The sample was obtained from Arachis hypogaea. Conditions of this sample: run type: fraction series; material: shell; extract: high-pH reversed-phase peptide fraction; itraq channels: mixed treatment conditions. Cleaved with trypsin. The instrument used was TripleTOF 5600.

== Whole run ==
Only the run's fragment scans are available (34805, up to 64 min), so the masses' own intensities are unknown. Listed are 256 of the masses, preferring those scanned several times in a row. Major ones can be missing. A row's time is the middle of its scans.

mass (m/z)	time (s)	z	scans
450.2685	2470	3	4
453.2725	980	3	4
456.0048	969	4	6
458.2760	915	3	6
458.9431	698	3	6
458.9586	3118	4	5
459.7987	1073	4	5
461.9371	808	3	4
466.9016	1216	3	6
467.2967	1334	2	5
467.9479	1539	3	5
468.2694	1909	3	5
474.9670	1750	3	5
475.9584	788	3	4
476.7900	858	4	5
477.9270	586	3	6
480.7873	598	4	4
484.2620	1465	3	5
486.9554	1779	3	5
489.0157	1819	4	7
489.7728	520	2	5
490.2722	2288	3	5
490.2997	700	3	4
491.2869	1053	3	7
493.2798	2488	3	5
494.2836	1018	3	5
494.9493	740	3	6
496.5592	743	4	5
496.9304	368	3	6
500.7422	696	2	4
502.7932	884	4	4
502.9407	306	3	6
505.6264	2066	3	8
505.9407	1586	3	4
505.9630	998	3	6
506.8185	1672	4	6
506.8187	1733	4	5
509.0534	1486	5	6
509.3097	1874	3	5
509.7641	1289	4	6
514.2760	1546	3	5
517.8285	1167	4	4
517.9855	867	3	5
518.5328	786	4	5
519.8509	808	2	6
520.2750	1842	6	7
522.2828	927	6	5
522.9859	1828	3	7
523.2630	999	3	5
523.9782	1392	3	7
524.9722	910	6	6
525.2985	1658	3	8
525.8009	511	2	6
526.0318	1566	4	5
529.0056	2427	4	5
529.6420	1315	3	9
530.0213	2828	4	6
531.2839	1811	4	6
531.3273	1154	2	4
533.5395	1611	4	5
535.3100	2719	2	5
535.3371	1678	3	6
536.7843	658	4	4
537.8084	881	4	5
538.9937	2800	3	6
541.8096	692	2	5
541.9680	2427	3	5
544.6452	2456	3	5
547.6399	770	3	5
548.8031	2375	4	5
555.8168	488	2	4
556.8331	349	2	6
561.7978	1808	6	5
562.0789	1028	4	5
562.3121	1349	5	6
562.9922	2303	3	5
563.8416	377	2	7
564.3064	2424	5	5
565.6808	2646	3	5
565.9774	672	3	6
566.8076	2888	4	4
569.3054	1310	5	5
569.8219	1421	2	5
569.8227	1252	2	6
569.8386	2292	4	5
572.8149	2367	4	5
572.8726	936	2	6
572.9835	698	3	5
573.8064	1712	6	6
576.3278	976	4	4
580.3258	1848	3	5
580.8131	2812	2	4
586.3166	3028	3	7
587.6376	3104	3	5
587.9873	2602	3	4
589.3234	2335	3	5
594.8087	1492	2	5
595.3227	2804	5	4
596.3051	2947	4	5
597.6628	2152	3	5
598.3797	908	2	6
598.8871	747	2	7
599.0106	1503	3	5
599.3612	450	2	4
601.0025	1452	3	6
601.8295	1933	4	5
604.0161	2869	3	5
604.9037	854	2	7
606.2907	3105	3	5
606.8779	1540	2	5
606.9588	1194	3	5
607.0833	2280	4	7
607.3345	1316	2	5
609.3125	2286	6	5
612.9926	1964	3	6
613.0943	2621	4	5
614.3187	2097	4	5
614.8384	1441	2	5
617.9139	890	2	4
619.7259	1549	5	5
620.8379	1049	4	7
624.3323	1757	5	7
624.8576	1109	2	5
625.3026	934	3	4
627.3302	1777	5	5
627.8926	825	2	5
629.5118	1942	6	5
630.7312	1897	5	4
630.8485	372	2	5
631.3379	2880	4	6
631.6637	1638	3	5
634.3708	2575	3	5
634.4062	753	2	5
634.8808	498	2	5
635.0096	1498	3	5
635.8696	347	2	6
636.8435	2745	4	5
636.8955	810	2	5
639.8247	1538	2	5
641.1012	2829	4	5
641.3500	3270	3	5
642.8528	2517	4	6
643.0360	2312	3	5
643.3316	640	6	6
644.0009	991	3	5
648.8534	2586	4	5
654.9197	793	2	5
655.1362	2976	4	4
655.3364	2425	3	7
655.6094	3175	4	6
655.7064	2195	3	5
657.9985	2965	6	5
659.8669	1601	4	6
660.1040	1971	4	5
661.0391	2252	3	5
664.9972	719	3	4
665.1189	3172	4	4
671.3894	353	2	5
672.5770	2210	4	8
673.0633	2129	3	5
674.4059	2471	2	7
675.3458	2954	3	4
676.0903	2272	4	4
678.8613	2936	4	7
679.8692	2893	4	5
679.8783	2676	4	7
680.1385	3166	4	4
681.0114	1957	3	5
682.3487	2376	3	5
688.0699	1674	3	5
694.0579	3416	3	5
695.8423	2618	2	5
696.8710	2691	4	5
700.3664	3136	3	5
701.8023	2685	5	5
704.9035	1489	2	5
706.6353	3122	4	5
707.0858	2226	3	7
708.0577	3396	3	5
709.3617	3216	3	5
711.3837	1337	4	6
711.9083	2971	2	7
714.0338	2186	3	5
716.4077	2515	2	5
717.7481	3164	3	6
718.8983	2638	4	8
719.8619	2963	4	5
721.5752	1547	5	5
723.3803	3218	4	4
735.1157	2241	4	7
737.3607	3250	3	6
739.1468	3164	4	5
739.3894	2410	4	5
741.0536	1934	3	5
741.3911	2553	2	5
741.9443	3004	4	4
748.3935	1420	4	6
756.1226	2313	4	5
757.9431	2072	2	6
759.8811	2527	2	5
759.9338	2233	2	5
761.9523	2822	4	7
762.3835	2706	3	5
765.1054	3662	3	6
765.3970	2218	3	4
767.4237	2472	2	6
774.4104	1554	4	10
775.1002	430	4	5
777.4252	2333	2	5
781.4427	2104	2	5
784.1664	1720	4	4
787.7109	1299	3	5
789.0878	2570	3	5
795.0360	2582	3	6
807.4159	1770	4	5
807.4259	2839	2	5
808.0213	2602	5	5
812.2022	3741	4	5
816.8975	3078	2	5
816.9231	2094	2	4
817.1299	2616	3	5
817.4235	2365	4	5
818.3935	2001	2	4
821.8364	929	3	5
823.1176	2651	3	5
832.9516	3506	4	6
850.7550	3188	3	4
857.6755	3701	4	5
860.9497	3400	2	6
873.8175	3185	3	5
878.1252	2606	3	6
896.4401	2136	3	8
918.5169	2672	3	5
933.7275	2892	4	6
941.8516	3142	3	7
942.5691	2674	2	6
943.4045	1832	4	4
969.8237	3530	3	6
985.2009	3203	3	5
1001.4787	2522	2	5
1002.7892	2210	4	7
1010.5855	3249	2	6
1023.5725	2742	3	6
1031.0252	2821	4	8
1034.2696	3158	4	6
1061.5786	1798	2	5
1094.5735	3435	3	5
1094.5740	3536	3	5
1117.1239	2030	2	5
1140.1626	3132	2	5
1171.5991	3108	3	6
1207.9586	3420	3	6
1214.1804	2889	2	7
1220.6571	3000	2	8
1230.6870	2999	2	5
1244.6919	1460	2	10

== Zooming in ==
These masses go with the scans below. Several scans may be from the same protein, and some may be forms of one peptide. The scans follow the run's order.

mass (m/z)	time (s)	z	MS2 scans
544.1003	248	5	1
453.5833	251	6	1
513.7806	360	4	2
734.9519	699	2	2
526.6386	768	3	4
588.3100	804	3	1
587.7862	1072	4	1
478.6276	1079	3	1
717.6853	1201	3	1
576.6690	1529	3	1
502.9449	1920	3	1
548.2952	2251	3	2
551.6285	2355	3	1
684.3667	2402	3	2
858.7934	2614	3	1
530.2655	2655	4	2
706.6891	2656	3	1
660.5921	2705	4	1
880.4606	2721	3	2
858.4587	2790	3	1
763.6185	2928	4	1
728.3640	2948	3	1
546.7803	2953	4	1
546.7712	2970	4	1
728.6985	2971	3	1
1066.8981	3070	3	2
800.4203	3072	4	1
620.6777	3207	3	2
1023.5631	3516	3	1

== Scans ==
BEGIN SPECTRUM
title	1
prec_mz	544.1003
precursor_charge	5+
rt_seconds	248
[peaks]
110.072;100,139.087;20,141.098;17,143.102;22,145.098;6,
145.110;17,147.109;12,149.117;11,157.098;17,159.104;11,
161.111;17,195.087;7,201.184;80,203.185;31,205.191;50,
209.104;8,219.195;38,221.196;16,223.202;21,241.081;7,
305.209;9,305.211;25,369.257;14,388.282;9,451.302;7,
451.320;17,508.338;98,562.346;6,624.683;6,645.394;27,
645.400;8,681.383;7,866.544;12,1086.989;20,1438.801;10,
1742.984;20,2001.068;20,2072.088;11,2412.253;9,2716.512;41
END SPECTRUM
Peak identities:
  451.32 y1 +K(itraq8)
  508.34 y2 +G
  645.40 y3 +H
  369.26 b1^2 +(itraq8)-K(itraq8)
  866.54 b2 +E
  1742.98 b7
  624.68 b8^3 +E
  2001.07 b9 +E
  2072.09 b10 +A
  2716.51 precursor
  110.07 H immonium
  305.21 whole tag
Matches:
1. (itraq8)-K(itraq8)EAK(itraq8)EEDEEAHGK(itraq8), probability 0.99
Source protein: Abscisic stress-ripening protein (Ahy_B09g099345, A0A444XUG3)

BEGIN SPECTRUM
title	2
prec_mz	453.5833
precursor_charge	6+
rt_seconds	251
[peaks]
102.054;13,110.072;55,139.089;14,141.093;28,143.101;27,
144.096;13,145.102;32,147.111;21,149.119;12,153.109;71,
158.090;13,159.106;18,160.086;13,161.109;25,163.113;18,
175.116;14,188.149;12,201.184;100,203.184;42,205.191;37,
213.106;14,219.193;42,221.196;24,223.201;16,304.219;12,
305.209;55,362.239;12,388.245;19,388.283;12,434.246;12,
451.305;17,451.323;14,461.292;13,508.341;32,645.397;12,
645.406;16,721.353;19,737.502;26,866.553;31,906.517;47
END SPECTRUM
Same neutral mass as scan 1, at another charge and at about the same time. Shared peaks include scan 1's b2, y1, y2 and y3.
Peak identities:
  451.32 y1 +K(itraq8)
  508.34 y2 +G
  645.40 y3 +H
  737.50 b1 +(itraq8)-K(itraq8)
  866.55 b2 +E
  102.05 E immonium
  110.07 H immonium
Matches:
1. (itraq8)-K(itraq8)EAK(itraq8)EEDEEAHGK(itraq8), probability 0.90
Source protein: Abscisic stress-ripening protein (Ahy_B09g099345, A0A444XUG3)

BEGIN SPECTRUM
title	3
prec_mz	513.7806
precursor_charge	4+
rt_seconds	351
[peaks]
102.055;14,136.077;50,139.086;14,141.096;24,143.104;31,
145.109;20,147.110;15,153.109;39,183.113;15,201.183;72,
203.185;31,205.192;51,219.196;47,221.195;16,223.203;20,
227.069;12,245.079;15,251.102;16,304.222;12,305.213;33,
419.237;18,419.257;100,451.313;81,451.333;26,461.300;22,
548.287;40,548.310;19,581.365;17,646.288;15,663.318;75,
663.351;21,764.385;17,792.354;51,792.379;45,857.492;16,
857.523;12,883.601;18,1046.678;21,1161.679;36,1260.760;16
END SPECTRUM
Peak identities:
  451.31 y1 +K(itraq8)
  883.60 y2 +K(itraq8)
  1046.68 y3 +Y
  1161.68 y4 +D
  581.37 y4^2
  1260.76 y5 +V
  419.26 b1 +(itraq8)-N
  548.29 b2 +E
  663.32 b3 +D
  792.38 b4 +E
  646.29 b3-17
  102.06 E immonium
  136.08 Y immonium
  305.21 whole tag
Matches:
1. (itraq8)-NEDEVDYK(itraq8)K(itraq8), probability 0.99
Source protein: Abscisic stress-ripening protein (Ahy_B09g099345, A0A444XUG3)

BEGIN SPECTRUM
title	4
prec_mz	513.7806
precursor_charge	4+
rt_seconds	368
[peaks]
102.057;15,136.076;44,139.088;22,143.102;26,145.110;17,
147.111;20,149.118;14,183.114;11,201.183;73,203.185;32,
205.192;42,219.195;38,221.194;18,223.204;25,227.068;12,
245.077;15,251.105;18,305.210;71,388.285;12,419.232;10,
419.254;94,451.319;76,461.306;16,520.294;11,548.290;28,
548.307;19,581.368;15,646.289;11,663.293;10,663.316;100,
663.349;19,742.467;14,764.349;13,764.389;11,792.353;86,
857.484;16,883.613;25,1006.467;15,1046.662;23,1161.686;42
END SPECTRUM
Same precursor as scan 3 and at about the same time. The peaks in common include that scan's b1, b3, y1, y2, y3, y4 and y4^2.
Peak identities:
  451.32 y1 +K(itraq8)
  883.61 y2 +K(itraq8)
  1046.66 y3 +Y
  1161.69 y4 +D
  581.37 y4^2
  419.25 b1 +(itraq8)-N
  548.31 b2 +E
  663.32 b3 +D
  792.35 b4 +E
  1006.47 b6 +VD
  646.29 b3-17
  520.29 a2
  245.08 internal-ED
  136.08 Y immonium
  305.21 whole tag
Matches:
1. (itraq8)-NEDEVDYK(itraq8)K(itraq8), probability 0.99
Source protein: Abscisic stress-ripening protein (Ahy_B09g099345, A0A444XUG3)

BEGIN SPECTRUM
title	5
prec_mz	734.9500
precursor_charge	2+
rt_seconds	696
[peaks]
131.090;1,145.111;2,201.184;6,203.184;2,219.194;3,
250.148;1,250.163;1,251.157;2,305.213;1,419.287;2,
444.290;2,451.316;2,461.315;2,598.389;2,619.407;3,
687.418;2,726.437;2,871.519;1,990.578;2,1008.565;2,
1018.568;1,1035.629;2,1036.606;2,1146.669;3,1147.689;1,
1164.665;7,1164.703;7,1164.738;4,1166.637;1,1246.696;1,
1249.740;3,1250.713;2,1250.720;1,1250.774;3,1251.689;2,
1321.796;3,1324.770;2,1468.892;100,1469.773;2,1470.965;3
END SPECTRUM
Peak identities:
  451.32 y1 +K(itraq8)
  598.39 y2 +F
  461.32 b1 +(itraq8)-R
  687.42 b3 +PE
  871.52 b5 +AI
  990.58 y6-18
  726.44 precursor-17^2
  305.21 whole tag
Matches:
1. (itraq8)-RPEAIFK(itraq8), probability 0.90
Source protein: Aldehyde dehydrogenase family 7 member A1 (Ahy_B03g065343, A0A445A1D6)

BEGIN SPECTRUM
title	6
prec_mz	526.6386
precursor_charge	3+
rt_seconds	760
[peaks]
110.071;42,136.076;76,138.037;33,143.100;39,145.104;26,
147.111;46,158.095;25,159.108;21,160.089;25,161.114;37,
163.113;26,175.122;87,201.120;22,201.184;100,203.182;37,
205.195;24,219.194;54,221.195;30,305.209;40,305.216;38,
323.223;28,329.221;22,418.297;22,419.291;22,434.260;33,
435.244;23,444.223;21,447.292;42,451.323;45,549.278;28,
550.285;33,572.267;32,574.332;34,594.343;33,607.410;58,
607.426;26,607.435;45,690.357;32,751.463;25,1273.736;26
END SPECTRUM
Peak identities:
  175.12 y1 +R
  607.43 y2 +K(itraq8)
  447.29 b2 +(itraq8)-AA
  158.10 y1-17
  419.29 a2
  136.08 Y immonium
Matches:
1. (itraq8)-AAFYVDK(itraq8)R, probability 0.90
Source protein: MGS-like domain-containing protein (Ahy_B10g106236, A0A444XA98)

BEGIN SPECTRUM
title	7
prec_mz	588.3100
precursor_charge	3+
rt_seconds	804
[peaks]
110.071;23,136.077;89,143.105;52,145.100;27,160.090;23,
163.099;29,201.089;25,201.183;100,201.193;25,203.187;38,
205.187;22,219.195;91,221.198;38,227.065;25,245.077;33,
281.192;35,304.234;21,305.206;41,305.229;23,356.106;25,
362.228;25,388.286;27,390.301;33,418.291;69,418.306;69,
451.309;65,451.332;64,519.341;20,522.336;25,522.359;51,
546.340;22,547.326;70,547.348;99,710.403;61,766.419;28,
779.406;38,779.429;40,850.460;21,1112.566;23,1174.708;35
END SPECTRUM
Peak identities:
  451.31 y1 +K(itraq8)
  522.36 y2 +A
  766.42 y4 +DE
  418.29 b1 +(itraq8)-L
  547.35 b2 +E
  710.40 b3 +Y
  779.43 b4-18
  850.46 b5-18
  390.30 a1
  519.34 a2
  136.08 Y immonium
Matches:
1. (itraq8)-LEYSAEDEAK(itraq8), probability 0.99
Source protein: threonine--tRNA ligase (Ahy_B05g078269, A0A444Z6Q5)

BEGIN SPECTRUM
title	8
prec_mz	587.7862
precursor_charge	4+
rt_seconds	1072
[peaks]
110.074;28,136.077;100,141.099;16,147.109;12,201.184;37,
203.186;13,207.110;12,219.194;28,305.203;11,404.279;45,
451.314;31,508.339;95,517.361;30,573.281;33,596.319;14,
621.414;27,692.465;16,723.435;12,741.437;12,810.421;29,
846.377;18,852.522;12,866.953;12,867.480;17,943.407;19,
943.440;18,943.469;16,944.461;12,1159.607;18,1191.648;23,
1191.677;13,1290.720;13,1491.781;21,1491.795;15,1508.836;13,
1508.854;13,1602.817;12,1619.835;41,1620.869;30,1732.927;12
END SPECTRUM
Peak identities:
  573.28 y4
  846.38 y7 +GTD
  943.44 y8 +P
  404.28 b1 +(itraq8)-V
  517.36 b2 +L
  741.44 b4 +HS
  723.44 b4-18
  1159.61 b8-18
  110.07 H immonium
  136.08 Y immonium
Matches:
1. (itraq8)-VLHSYN(deam)GTPMPGTDHNFR, probability 0.75
2. (itraq8)-VLHSYNGTPMPGTDHNFR with an M+1 precursor, probability 0.10
3. something else, probability 0.15
The extra dalton could be deamidation or an isotope peak.
Source protein: RRM domain-containing protein (Ahy_A03g016695, A0A445E492)

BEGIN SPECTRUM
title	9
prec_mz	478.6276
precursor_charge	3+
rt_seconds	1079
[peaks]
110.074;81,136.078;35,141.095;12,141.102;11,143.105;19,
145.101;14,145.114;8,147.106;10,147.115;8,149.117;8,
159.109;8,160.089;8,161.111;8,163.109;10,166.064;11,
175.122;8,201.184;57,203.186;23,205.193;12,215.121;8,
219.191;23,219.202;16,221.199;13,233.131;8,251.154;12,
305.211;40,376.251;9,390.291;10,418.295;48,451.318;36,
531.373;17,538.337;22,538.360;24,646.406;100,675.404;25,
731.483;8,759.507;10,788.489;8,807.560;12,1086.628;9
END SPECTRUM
Peak identities:
  451.32 y1 +K(itraq8)
  538.36 y2 +S
  675.40 y3 +H
  788.49 y4 +I
  418.30 b1 +(itraq8)-L
  531.37 b2 +L
  646.41 b3 +D
  759.51 b4 +I
  110.07 H immonium
  305.21 whole tag
Matches:
1. (itraq8)-LLDIHSK(itraq8), probability 0.95
Source protein: Glutathione synthetase (Ahy_B06g081108, A0A444YK58)

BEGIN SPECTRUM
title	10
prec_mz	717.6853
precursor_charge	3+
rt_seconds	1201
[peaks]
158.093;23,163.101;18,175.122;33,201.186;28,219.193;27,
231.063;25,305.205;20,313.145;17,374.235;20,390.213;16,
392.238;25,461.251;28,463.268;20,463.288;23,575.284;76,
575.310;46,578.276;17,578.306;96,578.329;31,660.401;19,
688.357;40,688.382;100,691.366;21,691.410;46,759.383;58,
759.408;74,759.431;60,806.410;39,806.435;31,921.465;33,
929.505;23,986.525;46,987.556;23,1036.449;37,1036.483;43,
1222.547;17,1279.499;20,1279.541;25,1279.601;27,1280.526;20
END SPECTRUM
Peak identities:
  175.12 y1 +R
  390.21 y3 +QS
  461.25 y4 +A
  575.28 y5 +N
  688.38 y6 +L
  759.41 y7 +A
  929.51 y9 +GL
  986.53 y10 +G
  392.24 b1 +(itraq8)-S
  463.29 b2 +A
  578.31 b3 +D
  806.41 b5 +LD
  921.47 b6 +D
  1036.48 b7 +D
  1222.55 b9 +EG
  1279.54 b10 +G
  158.09 y1-17
  231.06 internal-DD
Matches:
1. (itraq8)-SADLDDDEGGLALNAQSR, probability 0.99
Source protein: a variant or close relative of RRM domain-containing protein (Ahy_B10g104299, A0A444X554)

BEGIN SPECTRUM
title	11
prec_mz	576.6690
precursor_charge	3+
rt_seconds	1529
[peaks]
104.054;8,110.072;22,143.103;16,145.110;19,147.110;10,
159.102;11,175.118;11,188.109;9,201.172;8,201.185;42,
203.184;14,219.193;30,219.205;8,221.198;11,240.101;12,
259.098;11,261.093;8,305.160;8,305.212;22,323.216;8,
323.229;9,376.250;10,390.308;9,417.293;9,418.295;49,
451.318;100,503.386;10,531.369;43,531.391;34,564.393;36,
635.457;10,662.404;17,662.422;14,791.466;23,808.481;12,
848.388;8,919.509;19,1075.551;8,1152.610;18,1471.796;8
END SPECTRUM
Peak identities:
  451.32 y1 +K(itraq8)
  564.39 y2 +I
  418.30 b1 +(itraq8)-L
  531.39 b2 +L
  662.42 b3 +M
  791.47 b4 +E
  919.51 b5 +Q
  390.31 a1
  503.39 a2
  104.05 M immonium
  305.21 whole tag
Matches:
1. (itraq8)-LLMEQSSAIK(itraq8), probability 0.90
Source protein: Glutathione synthetase (Ahy_B06g081108, A0A444YK58)

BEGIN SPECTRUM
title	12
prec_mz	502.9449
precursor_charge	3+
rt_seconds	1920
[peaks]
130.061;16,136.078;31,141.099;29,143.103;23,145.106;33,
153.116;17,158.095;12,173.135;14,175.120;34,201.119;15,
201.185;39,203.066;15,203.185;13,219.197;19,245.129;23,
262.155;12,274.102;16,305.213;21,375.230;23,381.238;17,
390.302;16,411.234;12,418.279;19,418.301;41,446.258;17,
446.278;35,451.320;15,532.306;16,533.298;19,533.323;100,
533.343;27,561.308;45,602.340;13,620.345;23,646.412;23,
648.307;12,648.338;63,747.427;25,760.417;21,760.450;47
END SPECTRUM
Peak identities:
  175.12 y1 +R
  262.16 y2 +S
  375.23 y3 +L
  446.28 y4 +A
  561.31 y5 +D
  648.34 y6 +S
  418.30 b1 +(itraq8)-I
  533.32 b2 +D
  646.41 b3 +I
  760.45 b4 +N
  158.10 y1-17
  245.13 y2-17
  390.30 a1
  203.07 internal-SD
  305.21 whole tag
Matches:
1. (itraq8)-IDINVSDALSR, probability 0.99
Source protein: threonine--tRNA ligase (Ahy_B05g078269, A0A444Z6Q5)

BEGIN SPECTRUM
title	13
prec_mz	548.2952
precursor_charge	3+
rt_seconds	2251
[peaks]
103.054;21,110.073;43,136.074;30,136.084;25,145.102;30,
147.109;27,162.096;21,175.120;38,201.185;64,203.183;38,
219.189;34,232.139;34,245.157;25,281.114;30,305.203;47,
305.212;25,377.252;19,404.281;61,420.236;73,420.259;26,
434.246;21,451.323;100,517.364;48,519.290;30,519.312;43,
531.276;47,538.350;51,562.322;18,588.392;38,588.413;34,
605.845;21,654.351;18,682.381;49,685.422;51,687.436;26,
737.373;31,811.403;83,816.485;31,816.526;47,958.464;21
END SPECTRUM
Peak identities:
  451.32 y1 +K(itraq8)
  538.35 y2 +S
  685.42 y3 +F
  420.24 b1 +(itraq8)-D
  519.31 b2 +V
  682.38 b3 +Y
  811.40 b4 +E
  958.46 b5 +F
  136.07 Y immonium
  305.21 whole tag
Matches:
1. (itraq8)-DVYEFFSK(itraq8), probability 0.99
Source protein: RRM domain-containing protein (Ahy_B10g104299, A0A444X554)

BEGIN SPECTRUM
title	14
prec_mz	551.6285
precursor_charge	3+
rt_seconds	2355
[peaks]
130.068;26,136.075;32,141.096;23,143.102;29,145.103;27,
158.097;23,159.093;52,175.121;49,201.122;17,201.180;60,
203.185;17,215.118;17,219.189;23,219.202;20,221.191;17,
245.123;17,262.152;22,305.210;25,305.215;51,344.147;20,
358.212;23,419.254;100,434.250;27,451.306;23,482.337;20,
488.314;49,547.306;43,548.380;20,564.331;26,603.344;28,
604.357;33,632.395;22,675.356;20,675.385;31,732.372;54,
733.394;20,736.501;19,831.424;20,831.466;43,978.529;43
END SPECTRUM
Peak identities:
  175.12 y1 +R
  262.15 y2 +S
  488.31 y4 +IL
  603.34 y5 +D
  831.47 y7 +VE
  978.53 y8 +F
  419.25 b1 +(itraq8)-N
  547.31 b2 +Q
  675.39 b3 +Q
  245.12 y2-17
  358.21 y3-17
  344.15 internal-VED
  305.22 whole tag
Matches:
1. (itraq8)-NQQFVEDILSR, probability 0.99
Source protein: Tropinone reductase (Ahy_A03g011400, A0A445DQP2)

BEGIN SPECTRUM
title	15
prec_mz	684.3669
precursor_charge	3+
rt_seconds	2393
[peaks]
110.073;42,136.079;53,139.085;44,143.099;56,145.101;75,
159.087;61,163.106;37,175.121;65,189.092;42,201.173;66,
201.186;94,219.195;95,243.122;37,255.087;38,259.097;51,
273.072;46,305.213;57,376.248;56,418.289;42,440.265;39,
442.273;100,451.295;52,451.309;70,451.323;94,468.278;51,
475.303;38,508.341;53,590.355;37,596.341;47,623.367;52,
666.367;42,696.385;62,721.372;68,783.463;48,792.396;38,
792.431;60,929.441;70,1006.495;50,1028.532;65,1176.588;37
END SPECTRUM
Peak identities:
  451.32 y1 +K(itraq8)
  508.34 y2 +G
  623.37 y3 +D
  792.43 y11^2
  468.28 b1 +(itraq8)-Y
  596.34 b2 +Q
  1028.53 b6
  305.21 whole tag
Matches:
1. (itraq8)-YQFGEVIWTDGK(itraq8), probability 0.99
Source protein: Subtilisin-like protease (Ahy_B04g073500, A0A444ZQJ8)

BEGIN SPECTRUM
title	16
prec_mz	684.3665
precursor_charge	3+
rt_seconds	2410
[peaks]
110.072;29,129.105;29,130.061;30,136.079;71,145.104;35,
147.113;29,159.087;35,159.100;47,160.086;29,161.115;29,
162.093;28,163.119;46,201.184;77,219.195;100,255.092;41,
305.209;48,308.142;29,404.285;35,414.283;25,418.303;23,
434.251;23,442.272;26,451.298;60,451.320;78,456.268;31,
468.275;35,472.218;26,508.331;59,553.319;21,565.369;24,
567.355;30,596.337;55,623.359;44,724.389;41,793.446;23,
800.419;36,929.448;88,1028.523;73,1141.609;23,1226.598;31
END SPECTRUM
The same precursor as scan 15 and at about the same time. Recurring here: that scan's b1, b2, b6, y1, y2 and y3.
Peak identities:
  451.32 y1 +K(itraq8)
  508.33 y2 +G
  623.36 y3 +D
  468.28 b1 +(itraq8)-Y
  596.34 b2 +Q
  800.42 b4 +FG
  929.45 b5 +E
  1028.52 b6 +V
  1141.61 b7 +I
  553.32 y7-17^2
  305.21 whole tag
Matches:
1. (itraq8)-YQFGEVIWTDGK(itraq8), probability 0.99
Source protein: Subtilisin-like protease (Ahy_B04g073500, A0A444ZQJ8)

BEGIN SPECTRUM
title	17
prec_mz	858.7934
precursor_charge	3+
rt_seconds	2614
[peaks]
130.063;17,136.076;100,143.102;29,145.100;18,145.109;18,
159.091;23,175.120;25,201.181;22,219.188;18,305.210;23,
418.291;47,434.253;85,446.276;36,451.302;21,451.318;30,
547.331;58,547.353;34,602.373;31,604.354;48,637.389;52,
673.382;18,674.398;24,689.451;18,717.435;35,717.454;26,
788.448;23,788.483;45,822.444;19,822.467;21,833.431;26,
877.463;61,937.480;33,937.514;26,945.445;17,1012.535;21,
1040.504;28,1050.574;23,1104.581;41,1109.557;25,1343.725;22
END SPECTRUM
Peak identities:
  451.32 y1 +K(itraq8)
  637.39 y2 +W
  822.47 y4 +GQ
  937.51 y5 +N(deam)
  1050.57 y6 +I
  434.25 b1 +(itraq8)-E
  547.33 b2 +I
  604.35 b3 +G
  717.45 b4 +L
  788.48 b5 +A
  1104.58 b8 +SNN(deam)
  1343.73 b11-18
  689.45 a4
  136.08 Y immonium
  159.09 W immonium
  305.21 whole tag
Matches:
1. (itraq8)-EIGLASNN(deam)IGSYIN(deam)GQWK(itraq8), probability 0.65
2. (itraq8)-EIGLASN(deam)NIGSYIN(deam)GQWK(itraq8), probability 0.30
Same sequence; the site is what is uncertain.
Source protein: Aldehyde dehydrogenase family 7 member A1 (Ahy_B03g065343, A0A445A1D6)

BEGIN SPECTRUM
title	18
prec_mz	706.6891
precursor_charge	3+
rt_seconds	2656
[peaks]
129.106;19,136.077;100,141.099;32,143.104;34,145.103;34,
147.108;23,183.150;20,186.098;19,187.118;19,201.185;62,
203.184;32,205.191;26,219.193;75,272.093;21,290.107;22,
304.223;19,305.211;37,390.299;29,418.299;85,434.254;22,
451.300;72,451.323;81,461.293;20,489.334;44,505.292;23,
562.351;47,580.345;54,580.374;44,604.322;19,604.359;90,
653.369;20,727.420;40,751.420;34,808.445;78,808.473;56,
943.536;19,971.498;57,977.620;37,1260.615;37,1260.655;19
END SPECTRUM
Peak identities:
  451.32 y1 +K(itraq8)
  727.42 y3 +FE
  418.30 b1 +(itraq8)-L
  489.33 b2 +A
  604.36 b3 +D
  751.42 b4 +F
  808.45 b5 +G
  971.50 b6 +Y
  1260.62 b9 +SSD
  562.35 y2-18
  390.30 a1
  136.08 Y immonium
  305.21 whole tag
Matches:
1. (itraq8)-LADFGYSSDMFEK(itraq8), probability 0.99
Source protein: Methyltransferase (Ahy_A09g043400, A0A445BI49)

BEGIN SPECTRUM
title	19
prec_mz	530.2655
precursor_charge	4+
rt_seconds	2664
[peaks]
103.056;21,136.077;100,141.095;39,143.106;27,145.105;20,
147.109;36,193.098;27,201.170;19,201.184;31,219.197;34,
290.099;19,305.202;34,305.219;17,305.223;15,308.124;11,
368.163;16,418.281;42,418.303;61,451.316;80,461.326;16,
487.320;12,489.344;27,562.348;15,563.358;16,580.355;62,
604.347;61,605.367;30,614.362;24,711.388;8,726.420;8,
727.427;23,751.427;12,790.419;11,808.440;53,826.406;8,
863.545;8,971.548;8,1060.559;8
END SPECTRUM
Same neutral mass as scan 18, at another charge and at about the same time. Recurring here: scan 18's b1, b4, b5, y1 and y3.
Peak identities:
  451.32 y1 +K(itraq8)
  580.36 y2 +E
  727.43 y3 +F
  418.30 b1 +(itraq8)-L
  751.43 b4 +ADF
  808.44 b5 +G
  562.35 y2-18
  290.10 internal-SSD
  308.12 internal-GYS
  136.08 Y immonium
Matches:
1. (itraq8)-LADFGYSSDMFEK(itraq8), probability 0.99
Source protein: Methyltransferase (Ahy_A09g043400, A0A445BI49)

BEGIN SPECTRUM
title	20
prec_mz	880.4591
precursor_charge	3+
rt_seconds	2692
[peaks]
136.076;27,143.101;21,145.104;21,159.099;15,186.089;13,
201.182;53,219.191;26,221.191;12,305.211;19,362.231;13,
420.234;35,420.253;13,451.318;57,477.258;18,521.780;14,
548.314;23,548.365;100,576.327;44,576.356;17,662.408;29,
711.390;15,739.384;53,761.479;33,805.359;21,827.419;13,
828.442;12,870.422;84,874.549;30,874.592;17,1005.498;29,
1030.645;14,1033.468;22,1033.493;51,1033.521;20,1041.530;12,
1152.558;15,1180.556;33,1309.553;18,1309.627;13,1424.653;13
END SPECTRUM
Peak identities:
  451.32 y1 +K(itraq8)
  548.37 y2 +P
  662.41 y3 +N
  761.48 y4 +V
  874.55 y5 +I
  1030.65 y7 +GV
  420.23 b1 +(itraq8)-D
  477.26 b2 +G
  576.33 b3 +V
  739.38 b4 +Y
  870.42 b5 +M
  1033.49 b6 +Y
  1180.56 b7 +F
  1309.63 b8 +E
  1424.65 b9 +D
  711.39 a4
  1005.50 a6
  1152.56 a7
  136.08 Y immonium
  305.21 whole tag
Matches:
1. (itraq8)-DGVYMYFEDNAGVIVNPK(itraq8), probability 0.99
Source protein: 60S ribosomal protein L23 (Ahy_A02g009338, A0A445CPT6)

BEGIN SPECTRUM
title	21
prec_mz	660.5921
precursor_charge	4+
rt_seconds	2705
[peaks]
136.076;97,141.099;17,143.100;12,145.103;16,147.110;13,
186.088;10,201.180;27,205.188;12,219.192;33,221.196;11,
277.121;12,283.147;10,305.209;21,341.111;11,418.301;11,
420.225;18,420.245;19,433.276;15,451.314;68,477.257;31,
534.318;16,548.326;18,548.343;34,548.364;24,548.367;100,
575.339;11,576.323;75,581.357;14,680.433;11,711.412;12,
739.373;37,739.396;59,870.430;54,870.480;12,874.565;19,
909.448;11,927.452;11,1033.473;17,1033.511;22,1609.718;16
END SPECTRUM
The same neutral mass as scan 20, at another charge and at about the same time. Recurring here: that scan's b2, b3, b4, b5, b6, y1, y2 and y5.
Peak identities:
  451.31 y1 +K(itraq8)
  548.37 y2 +P
  874.57 y5 +IVN
  420.25 b1 +(itraq8)-D
  477.26 b2 +G
  576.32 b3 +V
  739.40 b4 +Y
  870.43 b5 +M
  1033.51 b6 +Y
  1609.72 b11
  548.34 a3
  186.09 internal-NA
  136.08 Y immonium
Matches:
1. (itraq8)-DGVYMYFEDNAGVIVNPK(itraq8), probability 0.99
Source protein: 60S ribosomal protein L23 (Ahy_A02g009338, A0A445CPT6)

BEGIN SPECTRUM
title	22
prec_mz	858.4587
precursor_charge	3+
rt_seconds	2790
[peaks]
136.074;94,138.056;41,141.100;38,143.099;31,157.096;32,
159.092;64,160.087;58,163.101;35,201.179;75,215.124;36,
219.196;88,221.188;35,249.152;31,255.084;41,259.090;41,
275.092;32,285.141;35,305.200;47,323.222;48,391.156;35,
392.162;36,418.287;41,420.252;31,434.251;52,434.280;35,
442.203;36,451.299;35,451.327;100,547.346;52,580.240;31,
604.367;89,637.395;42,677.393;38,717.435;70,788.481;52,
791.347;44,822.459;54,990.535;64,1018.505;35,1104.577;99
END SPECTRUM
Peak identities:
  451.33 y1 +K(itraq8)
  637.40 y2 +W
  434.25 b1 +(itraq8)-E
  547.35 b2 +I
  604.37 b3 +G
  717.44 b4 +L
  788.48 b5 +A
  990.54 b7 +SN(deam)
  1104.58 b8 +N
  136.07 Y immonium
  159.09 W immonium
Matches:
1. (itraq8)-EIGLASN(deam)NIGSYINGQWK(itraq8), probability 0.90
2. (itraq8)-EIGLASNN(deam)IGSYINGQWK(itraq8), probability 0.05
Same sequence; the site is what is uncertain.
Source protein: Aldehyde dehydrogenase family 7 member A1 (Ahy_B03g065343, A0A445A1D6)

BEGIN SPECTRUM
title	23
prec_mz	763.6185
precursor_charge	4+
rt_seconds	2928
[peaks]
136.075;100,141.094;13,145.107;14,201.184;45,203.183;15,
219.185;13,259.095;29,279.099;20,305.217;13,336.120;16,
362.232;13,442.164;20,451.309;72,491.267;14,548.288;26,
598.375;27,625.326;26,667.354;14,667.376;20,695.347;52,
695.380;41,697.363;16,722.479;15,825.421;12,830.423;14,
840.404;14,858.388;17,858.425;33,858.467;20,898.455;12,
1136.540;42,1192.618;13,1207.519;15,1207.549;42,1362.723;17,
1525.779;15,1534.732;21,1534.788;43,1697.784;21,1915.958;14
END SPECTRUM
Peak identities:
  451.31 y1 +K(itraq8)
  598.38 y2 +F
  1192.62 y7
  625.33 y8^2 +G
  1362.72 y9 +L
  1534.79 y11 +GD
  1915.96 y14 +AFY
  362.23 b1 +(itraq8)-G
  491.27 b2 +E
  548.29 b3 +G
  695.38 b4 +F
  858.43 b5 +Y
  1136.54 b7 +YD
  1207.55 b8 +A
  840.40 b5-18
  279.10 internal-YD
  336.12 internal-YGD
  136.08 Y immonium
Matches:
1. (itraq8)-GEGFYYDAFYGDLGLNDDHFK(itraq8), probability 0.99
Source protein: threonine--tRNA ligase (Ahy_B05g078269, A0A444Z6Q5)

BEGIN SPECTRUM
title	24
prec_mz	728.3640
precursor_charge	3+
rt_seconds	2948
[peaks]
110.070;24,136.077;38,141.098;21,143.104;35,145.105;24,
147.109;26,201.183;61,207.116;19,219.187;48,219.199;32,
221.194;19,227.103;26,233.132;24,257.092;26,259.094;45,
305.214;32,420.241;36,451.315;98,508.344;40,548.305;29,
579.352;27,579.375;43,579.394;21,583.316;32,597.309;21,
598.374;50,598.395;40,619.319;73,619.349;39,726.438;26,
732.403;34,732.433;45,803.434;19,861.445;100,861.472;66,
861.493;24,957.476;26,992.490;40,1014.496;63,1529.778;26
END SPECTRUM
Peak identities:
  451.32 y1 +K(itraq8)
  598.40 y2 +F
  420.24 b1 +(itraq8)-D
  548.31 b2 +Q
  619.35 b3 +A
  732.43 b4 +L
  861.47 b5 +E
  992.49 b6 +M
  305.21 whole tag
Matches:
1. (itraq8)-DQALEMFSDNEFK(itraq8) with an M+1 precursor, probability 0.85
2. (itraq8)-DQALEMFSDN(deam)EFK(itraq8), probability 0.15
The extra dalton could be deamidation or an isotope peak.
Source protein: a variant or close relative of threonine--tRNA ligase (Ahy_B05g078269, A0A444Z6Q5)

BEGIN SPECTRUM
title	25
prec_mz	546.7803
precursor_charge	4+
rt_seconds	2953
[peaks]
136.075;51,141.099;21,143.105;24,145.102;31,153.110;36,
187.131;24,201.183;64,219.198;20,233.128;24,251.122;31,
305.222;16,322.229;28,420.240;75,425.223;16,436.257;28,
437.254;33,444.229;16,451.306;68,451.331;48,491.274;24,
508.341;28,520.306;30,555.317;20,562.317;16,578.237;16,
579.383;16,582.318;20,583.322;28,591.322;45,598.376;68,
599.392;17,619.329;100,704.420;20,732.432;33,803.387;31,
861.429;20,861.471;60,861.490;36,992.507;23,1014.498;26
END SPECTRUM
Peak identities:
  598.38 y2 +FK(itraq8)
  420.24 b1 +(itraq8)-D
  619.33 b3 +QA
  732.43 b4 +L
  861.47 b5 +E
  992.51 b6 +M
  520.31 a2
Matches:
1. (itraq8)-DQALEMFSDNMFK(itraq8), probability 0.95
Source protein: a variant or close relative of threonine--tRNA ligase (Ahy_B05g078269, A0A444Z6Q5)

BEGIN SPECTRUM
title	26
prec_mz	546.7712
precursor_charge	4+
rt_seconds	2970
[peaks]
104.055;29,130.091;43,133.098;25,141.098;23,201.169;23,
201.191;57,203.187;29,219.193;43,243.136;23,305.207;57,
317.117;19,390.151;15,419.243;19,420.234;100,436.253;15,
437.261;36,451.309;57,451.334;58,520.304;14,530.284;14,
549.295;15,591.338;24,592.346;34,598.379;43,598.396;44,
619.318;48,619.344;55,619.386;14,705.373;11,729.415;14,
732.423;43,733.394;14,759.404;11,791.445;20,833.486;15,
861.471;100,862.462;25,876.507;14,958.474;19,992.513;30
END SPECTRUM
Same precursor as scan 25 and at about the same time. Shared peaks include scan 25's b1, b3, b4, b5, b6 and y2.
Peak identities:
  598.38 y2 +FK(itraq8)
  729.42 y3 +M
  420.23 b1 +(itraq8)-D
  619.34 b3 +QA
  732.42 b4 +L
  861.47 b5 +E
  992.51 b6 +M
  530.28 b2-18
  520.30 a2
  591.34 a3
  104.06 M immonium
Matches:
1. (itraq8)-DQALEMFSDNMFK(itraq8), probability 0.99
Source protein: a variant or close relative of threonine--tRNA ligase (Ahy_B05g078269, A0A444Z6Q5)

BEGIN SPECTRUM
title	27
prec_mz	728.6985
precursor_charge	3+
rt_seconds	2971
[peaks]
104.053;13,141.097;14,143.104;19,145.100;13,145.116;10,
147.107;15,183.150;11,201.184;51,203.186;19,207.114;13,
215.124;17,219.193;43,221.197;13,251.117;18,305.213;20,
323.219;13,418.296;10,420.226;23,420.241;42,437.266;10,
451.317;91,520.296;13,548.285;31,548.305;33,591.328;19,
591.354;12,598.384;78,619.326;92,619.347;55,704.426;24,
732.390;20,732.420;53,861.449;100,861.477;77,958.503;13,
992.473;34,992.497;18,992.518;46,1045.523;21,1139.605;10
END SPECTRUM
Same neutral mass as scan 26, in a different charge state and at about the same time. The peaks in common include scan 26's b1, b4, b6 and y2.
Peak identities:
  451.32 y1 +K(itraq8)
  598.38 y2 +F
  958.50 y5 +DNM
  1045.52 y6 +S
  420.24 b1 +(itraq8)-D
  548.31 b2 +Q
  619.33 b3 +A
  732.42 b4 +L
  861.45 b5 +E
  992.50 b6 +M
  520.30 a2
  704.43 a4
  104.05 M immonium
  305.21 whole tag
Matches:
1. (itraq8)-DQALEMFSDNMFK(itraq8), probability 0.99
Source protein: a variant or close relative of threonine--tRNA ligase (Ahy_B05g078269, A0A444Z6Q5)

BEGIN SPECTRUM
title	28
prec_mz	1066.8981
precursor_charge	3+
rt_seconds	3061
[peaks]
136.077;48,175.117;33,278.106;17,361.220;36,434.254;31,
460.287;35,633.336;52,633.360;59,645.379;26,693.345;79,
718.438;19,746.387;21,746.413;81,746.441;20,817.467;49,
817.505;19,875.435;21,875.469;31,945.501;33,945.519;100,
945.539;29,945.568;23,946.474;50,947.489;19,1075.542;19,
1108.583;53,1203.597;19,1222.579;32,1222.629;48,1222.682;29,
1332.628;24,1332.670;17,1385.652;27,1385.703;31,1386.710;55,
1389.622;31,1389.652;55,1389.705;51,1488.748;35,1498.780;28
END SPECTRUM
Peak identities:
  175.12 y1 +R
  361.22 y3 +SV
  460.29 y4 +V
  645.38 y6 +GQ
  746.41 y7 +T
  875.47 y8 +E
  1075.54 y10 +EA
  1203.60 y11 +Q
  1332.63 y12 +E
  1389.65 y13 +G
  1488.75 y14 +V
  434.25 b1 +(itraq8)-E
  633.36 b3 +AQ
  746.44 b4 +L
  817.47 b5 +A
  945.54 b6 +Q
  1108.58 b7 +Y
  1222.63 b8 +N
  1385.70 b9 +Y
  1498.78 b10 +I
  718.44 a4
  136.08 Y immonium
Matches:
1. (itraq8)-EAQLAQYNYILVVGEQEAETGQVSVR, probability 0.99
Source protein: threonine--tRNA ligase (Ahy_B05g078269, A0A444Z6Q5)

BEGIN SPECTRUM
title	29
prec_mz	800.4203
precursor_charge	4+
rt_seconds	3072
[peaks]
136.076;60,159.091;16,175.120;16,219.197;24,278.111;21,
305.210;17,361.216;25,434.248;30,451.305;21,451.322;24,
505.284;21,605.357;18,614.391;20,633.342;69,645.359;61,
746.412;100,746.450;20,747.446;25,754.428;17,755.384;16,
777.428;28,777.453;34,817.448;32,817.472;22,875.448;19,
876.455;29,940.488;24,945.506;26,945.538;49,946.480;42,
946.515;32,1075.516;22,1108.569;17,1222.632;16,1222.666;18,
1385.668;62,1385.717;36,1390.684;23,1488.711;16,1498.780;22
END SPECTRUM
The same neutral mass as scan 28, in a different charge state and at about the same time. Recurring here: that scan's b6, b7, b8, b9, b10, y1, y3 and y7.
Peak identities:
  175.12 y1 +R
  361.22 y3 +SV
  645.36 y6 +GQV
  746.41 y7 +T
  875.45 y8 +E
  946.48 y9 +A
  1075.52 y10 +E
  1488.71 y14
  434.25 b1 +(itraq8)-E
  505.28 b2 +A
  633.34 b3 +Q
  817.47 b5 +LA
  945.54 b6 +Q
  1108.57 b7 +Y
  1222.63 b8 +N
  1385.72 b9 +Y
  1498.78 b10 +I
  605.36 a3
  278.11 internal-YN
  136.08 Y immonium
  305.21 whole tag
Matches:
1. (itraq8)-EAQLAQYNYILVVGEQEAETGQVSVR, probability 0.99
Source protein: threonine--tRNA ligase (Ahy_B05g078269, A0A444Z6Q5)

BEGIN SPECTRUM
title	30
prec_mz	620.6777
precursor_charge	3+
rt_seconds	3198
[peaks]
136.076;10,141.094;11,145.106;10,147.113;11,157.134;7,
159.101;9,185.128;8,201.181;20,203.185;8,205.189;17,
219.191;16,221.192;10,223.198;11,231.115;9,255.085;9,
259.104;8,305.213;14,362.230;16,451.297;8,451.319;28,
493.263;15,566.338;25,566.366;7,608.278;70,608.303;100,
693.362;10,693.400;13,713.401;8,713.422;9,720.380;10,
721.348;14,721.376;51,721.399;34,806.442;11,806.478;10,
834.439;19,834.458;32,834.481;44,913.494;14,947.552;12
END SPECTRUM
Peak identities:
  451.32 y1 +K(itraq8)
  566.34 y2 +D
  713.42 y3 +F
  913.49 y5 +AE
  362.23 b1 +(itraq8)-G
  608.30 b3 +MD
  721.38 b4 +L
  834.48 b5 +L
  947.55 b6 +L
  806.48 a5
  305.21 whole tag
Matches:
1. (itraq8)-GMDLLLAEFDK(itraq8), probability 0.99
Source protein: ATP synthase 24 kDa subunit, mitochondrial (Ahy_B03g063526, A0A444ZXJ8)

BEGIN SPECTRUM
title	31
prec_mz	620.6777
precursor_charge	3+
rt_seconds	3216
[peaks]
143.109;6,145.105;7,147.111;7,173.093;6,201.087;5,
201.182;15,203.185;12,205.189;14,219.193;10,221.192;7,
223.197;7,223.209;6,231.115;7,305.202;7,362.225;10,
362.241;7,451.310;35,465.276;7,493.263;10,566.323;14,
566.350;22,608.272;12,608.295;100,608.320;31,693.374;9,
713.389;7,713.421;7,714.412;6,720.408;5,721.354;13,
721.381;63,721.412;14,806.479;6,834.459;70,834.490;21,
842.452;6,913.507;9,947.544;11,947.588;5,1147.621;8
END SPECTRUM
The same precursor as scan 30 and at about the same time. Recurring here: that scan's b3, b4, b6, y1, y2, y3 and y5.
Peak identities:
  451.31 y1 +K(itraq8)
  566.35 y2 +D
  713.42 y3 +F
  842.45 y4 +E
  913.51 y5 +A
  362.24 b1 +(itraq8)-G
  493.26 b2 +M
  608.30 b3 +D
  721.38 b4 +L
  834.46 b5 +L
  947.54 b6 +L
  1147.62 b8 +AE
  465.28 a2
  201.09 internal-AE
Matches:
1. (itraq8)-GMDLLLAEFDK(itraq8), probability 0.99
Source protein: ATP synthase 24 kDa subunit, mitochondrial (Ahy_B03g063526, A0A444ZXJ8)

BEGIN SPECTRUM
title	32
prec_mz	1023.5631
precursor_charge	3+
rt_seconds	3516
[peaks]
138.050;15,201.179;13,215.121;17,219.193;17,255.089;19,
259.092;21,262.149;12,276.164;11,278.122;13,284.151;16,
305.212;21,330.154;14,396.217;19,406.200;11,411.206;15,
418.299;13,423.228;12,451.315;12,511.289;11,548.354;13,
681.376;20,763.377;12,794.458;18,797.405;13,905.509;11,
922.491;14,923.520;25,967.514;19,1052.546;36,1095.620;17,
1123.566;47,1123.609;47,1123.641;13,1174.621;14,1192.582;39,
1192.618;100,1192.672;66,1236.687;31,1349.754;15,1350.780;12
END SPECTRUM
Peak identities:
  276.16 y2 +TR
  423.23 y3 +F
  797.41 y7
  967.51 y9 +GL
  1192.62 y11 +PQ
  681.38 b3 +(itraq8)-FQT
  794.46 b4 +L
  923.52 b5 +E
  1052.55 b6 +E
  1123.61 b7 +A
  1236.69 b8 +I
  1349.75 b9 +I
  406.20 y3-17
  1174.62 y11-18
  905.51 b5-18
  259.09 internal-EE
  305.21 whole tag
Matches:
1. (itraq8)-FQTLEEAIILNNSVPQGLSSSIFTR, probability 0.99
Source protein: Aldehyde dehydrogenase family 7 member A1 (Ahy_B03g065343, A0A445A1D6)

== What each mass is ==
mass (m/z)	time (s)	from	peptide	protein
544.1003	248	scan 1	(itraq8)-K(itraq8)EAK(itraq8)EEDEEAHGK(itraq8)	Abscisic stress-ripening protein (A0A444XUG3)
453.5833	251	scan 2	(itraq8)-K(itraq8)EAK(itraq8)EEDEEAHGK(itraq8)	Abscisic stress-ripening protein (A0A444XUG3)
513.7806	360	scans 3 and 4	(itraq8)-NEDEVDYK(itraq8)K(itraq8)	Abscisic stress-ripening protein (A0A444XUG3)
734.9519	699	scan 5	(itraq8)-RPEAIFK(itraq8)	Aldehyde dehydrogenase family 7 member A1 (A0A445A1D6)
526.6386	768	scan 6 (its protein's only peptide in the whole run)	(itraq8)-AAFYVDK(itraq8)R	MGS-like domain-containing protein (A0A444XA98) (rests on one peptide)
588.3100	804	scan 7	(itraq8)-LEYSAEDEAK(itraq8)	threonine--tRNA ligase (A0A444Z6Q5)
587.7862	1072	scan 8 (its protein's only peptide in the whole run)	(itraq8)-VLHSYN(deam)GTPMPGTDHNFR (uncertain)	RRM domain-containing protein (A0A445E492) (rests on one peptide)
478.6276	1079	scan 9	(itraq8)-LLDIHSK(itraq8)	Glutathione synthetase (A0A444YK58)
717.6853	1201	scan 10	(itraq8)-SADLDDDEGGLALNAQSR	a variant or close relative of RRM domain-containing protein (A0A444X554)
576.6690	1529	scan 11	(itraq8)-LLMEQSSAIK(itraq8)	Glutathione synthetase (A0A444YK58)
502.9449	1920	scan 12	(itraq8)-IDINVSDALSR	threonine--tRNA ligase (A0A444Z6Q5)
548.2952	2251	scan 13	(itraq8)-DVYEFFSK(itraq8)	RRM domain-containing protein (A0A444X554)
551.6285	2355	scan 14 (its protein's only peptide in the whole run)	(itraq8)-NQQFVEDILSR	Tropinone reductase (A0A445DQP2) (rests on one peptide)
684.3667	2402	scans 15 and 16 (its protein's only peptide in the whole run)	(itraq8)-YQFGEVIWTDGK(itraq8)	Subtilisin-like protease (A0A444ZQJ8) (rests on one peptide)
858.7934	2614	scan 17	(itraq8)-EIGLASNN(deam)IGSYIN(deam)GQWK(itraq8) (site uncertain)	Aldehyde dehydrogenase family 7 member A1 (A0A445A1D6)
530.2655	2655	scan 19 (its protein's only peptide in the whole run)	(itraq8)-LADFGYSSDMFEK(itraq8)	Methyltransferase (A0A445BI49) (rests on one peptide)
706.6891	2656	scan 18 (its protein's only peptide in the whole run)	(itraq8)-LADFGYSSDMFEK(itraq8)	Methyltransferase (A0A445BI49) (rests on one peptide)
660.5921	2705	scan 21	(itraq8)-DGVYMYFEDNAGVIVNPK(itraq8)	60S ribosomal protein L23 (A0A445CPT6)
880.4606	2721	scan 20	(itraq8)-DGVYMYFEDNAGVIVNPK(itraq8)	60S ribosomal protein L23 (A0A445CPT6)
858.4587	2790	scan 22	(itraq8)-EIGLASN(deam)NIGSYINGQWK(itraq8) (site uncertain)	Aldehyde dehydrogenase family 7 member A1 (A0A445A1D6)
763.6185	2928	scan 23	(itraq8)-GEGFYYDAFYGDLGLNDDHFK(itraq8)	threonine--tRNA ligase (A0A444Z6Q5)
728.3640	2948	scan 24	(itraq8)-DQALEMFSDNEFK(itraq8) with an M+1 precursor	a variant or close relative of threonine--tRNA ligase (A0A444Z6Q5)
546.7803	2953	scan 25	(itraq8)-DQALEMFSDNMFK(itraq8)	a variant or close relative of threonine--tRNA ligase (A0A444Z6Q5)
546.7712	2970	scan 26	(itraq8)-DQALEMFSDNMFK(itraq8)	a variant or close relative of threonine--tRNA ligase (A0A444Z6Q5)
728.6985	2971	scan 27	(itraq8)-DQALEMFSDNMFK(itraq8)	a variant or close relative of threonine--tRNA ligase (A0A444Z6Q5)
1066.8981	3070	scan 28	(itraq8)-EAQLAQYNYILVVGEQEAETGQVSVR	threonine--tRNA ligase (A0A444Z6Q5)
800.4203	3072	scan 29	(itraq8)-EAQLAQYNYILVVGEQEAETGQVSVR	threonine--tRNA ligase (A0A444Z6Q5)
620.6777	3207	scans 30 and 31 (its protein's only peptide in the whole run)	(itraq8)-GMDLLLAEFDK(itraq8)	ATP synthase 24 kDa subunit, mitochondrial (A0A444ZXJ8) (rests on one peptide)
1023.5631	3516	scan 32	(itraq8)-FQTLEEAIILNNSVPQGLSSSIFTR	Aldehyde dehydrogenase family 7 member A1 (A0A445A1D6)

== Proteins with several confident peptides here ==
- Scans 1, 2, 3 and 4: 2 peptides of Abscisic stress-ripening protein (Ahy_B09g099345, A0A444XUG3). These scans cover residues 130-138 and 204-216 of its 223 residues.
- Scans 5, 17, 22 and 32: 3 peptides of Aldehyde dehydrogenase family 7 member A1 (Ahy_B03g065343, A0A445A1D6). These scans cover residues 13-30 and 415-446 of its 516 residues.
- Scans 7, 12, 23, 24, 25, 26, 27, 28 and 29: 6 peptides of threonine--tRNA ligase (Ahy_B05g078269, A0A444Z6Q5) or of its close relatives.
- Scans 9 and 11: 2 peptides of Glutathione synthetase (Ahy_B06g081108, A0A444YK58). These scans cover residues 173-179 and 384-393 of its 570 residues.
- Scans 10 and 13: 2 peptides of RRM domain-containing protein (Ahy_B10g104299, A0A444X554) or of its close relatives.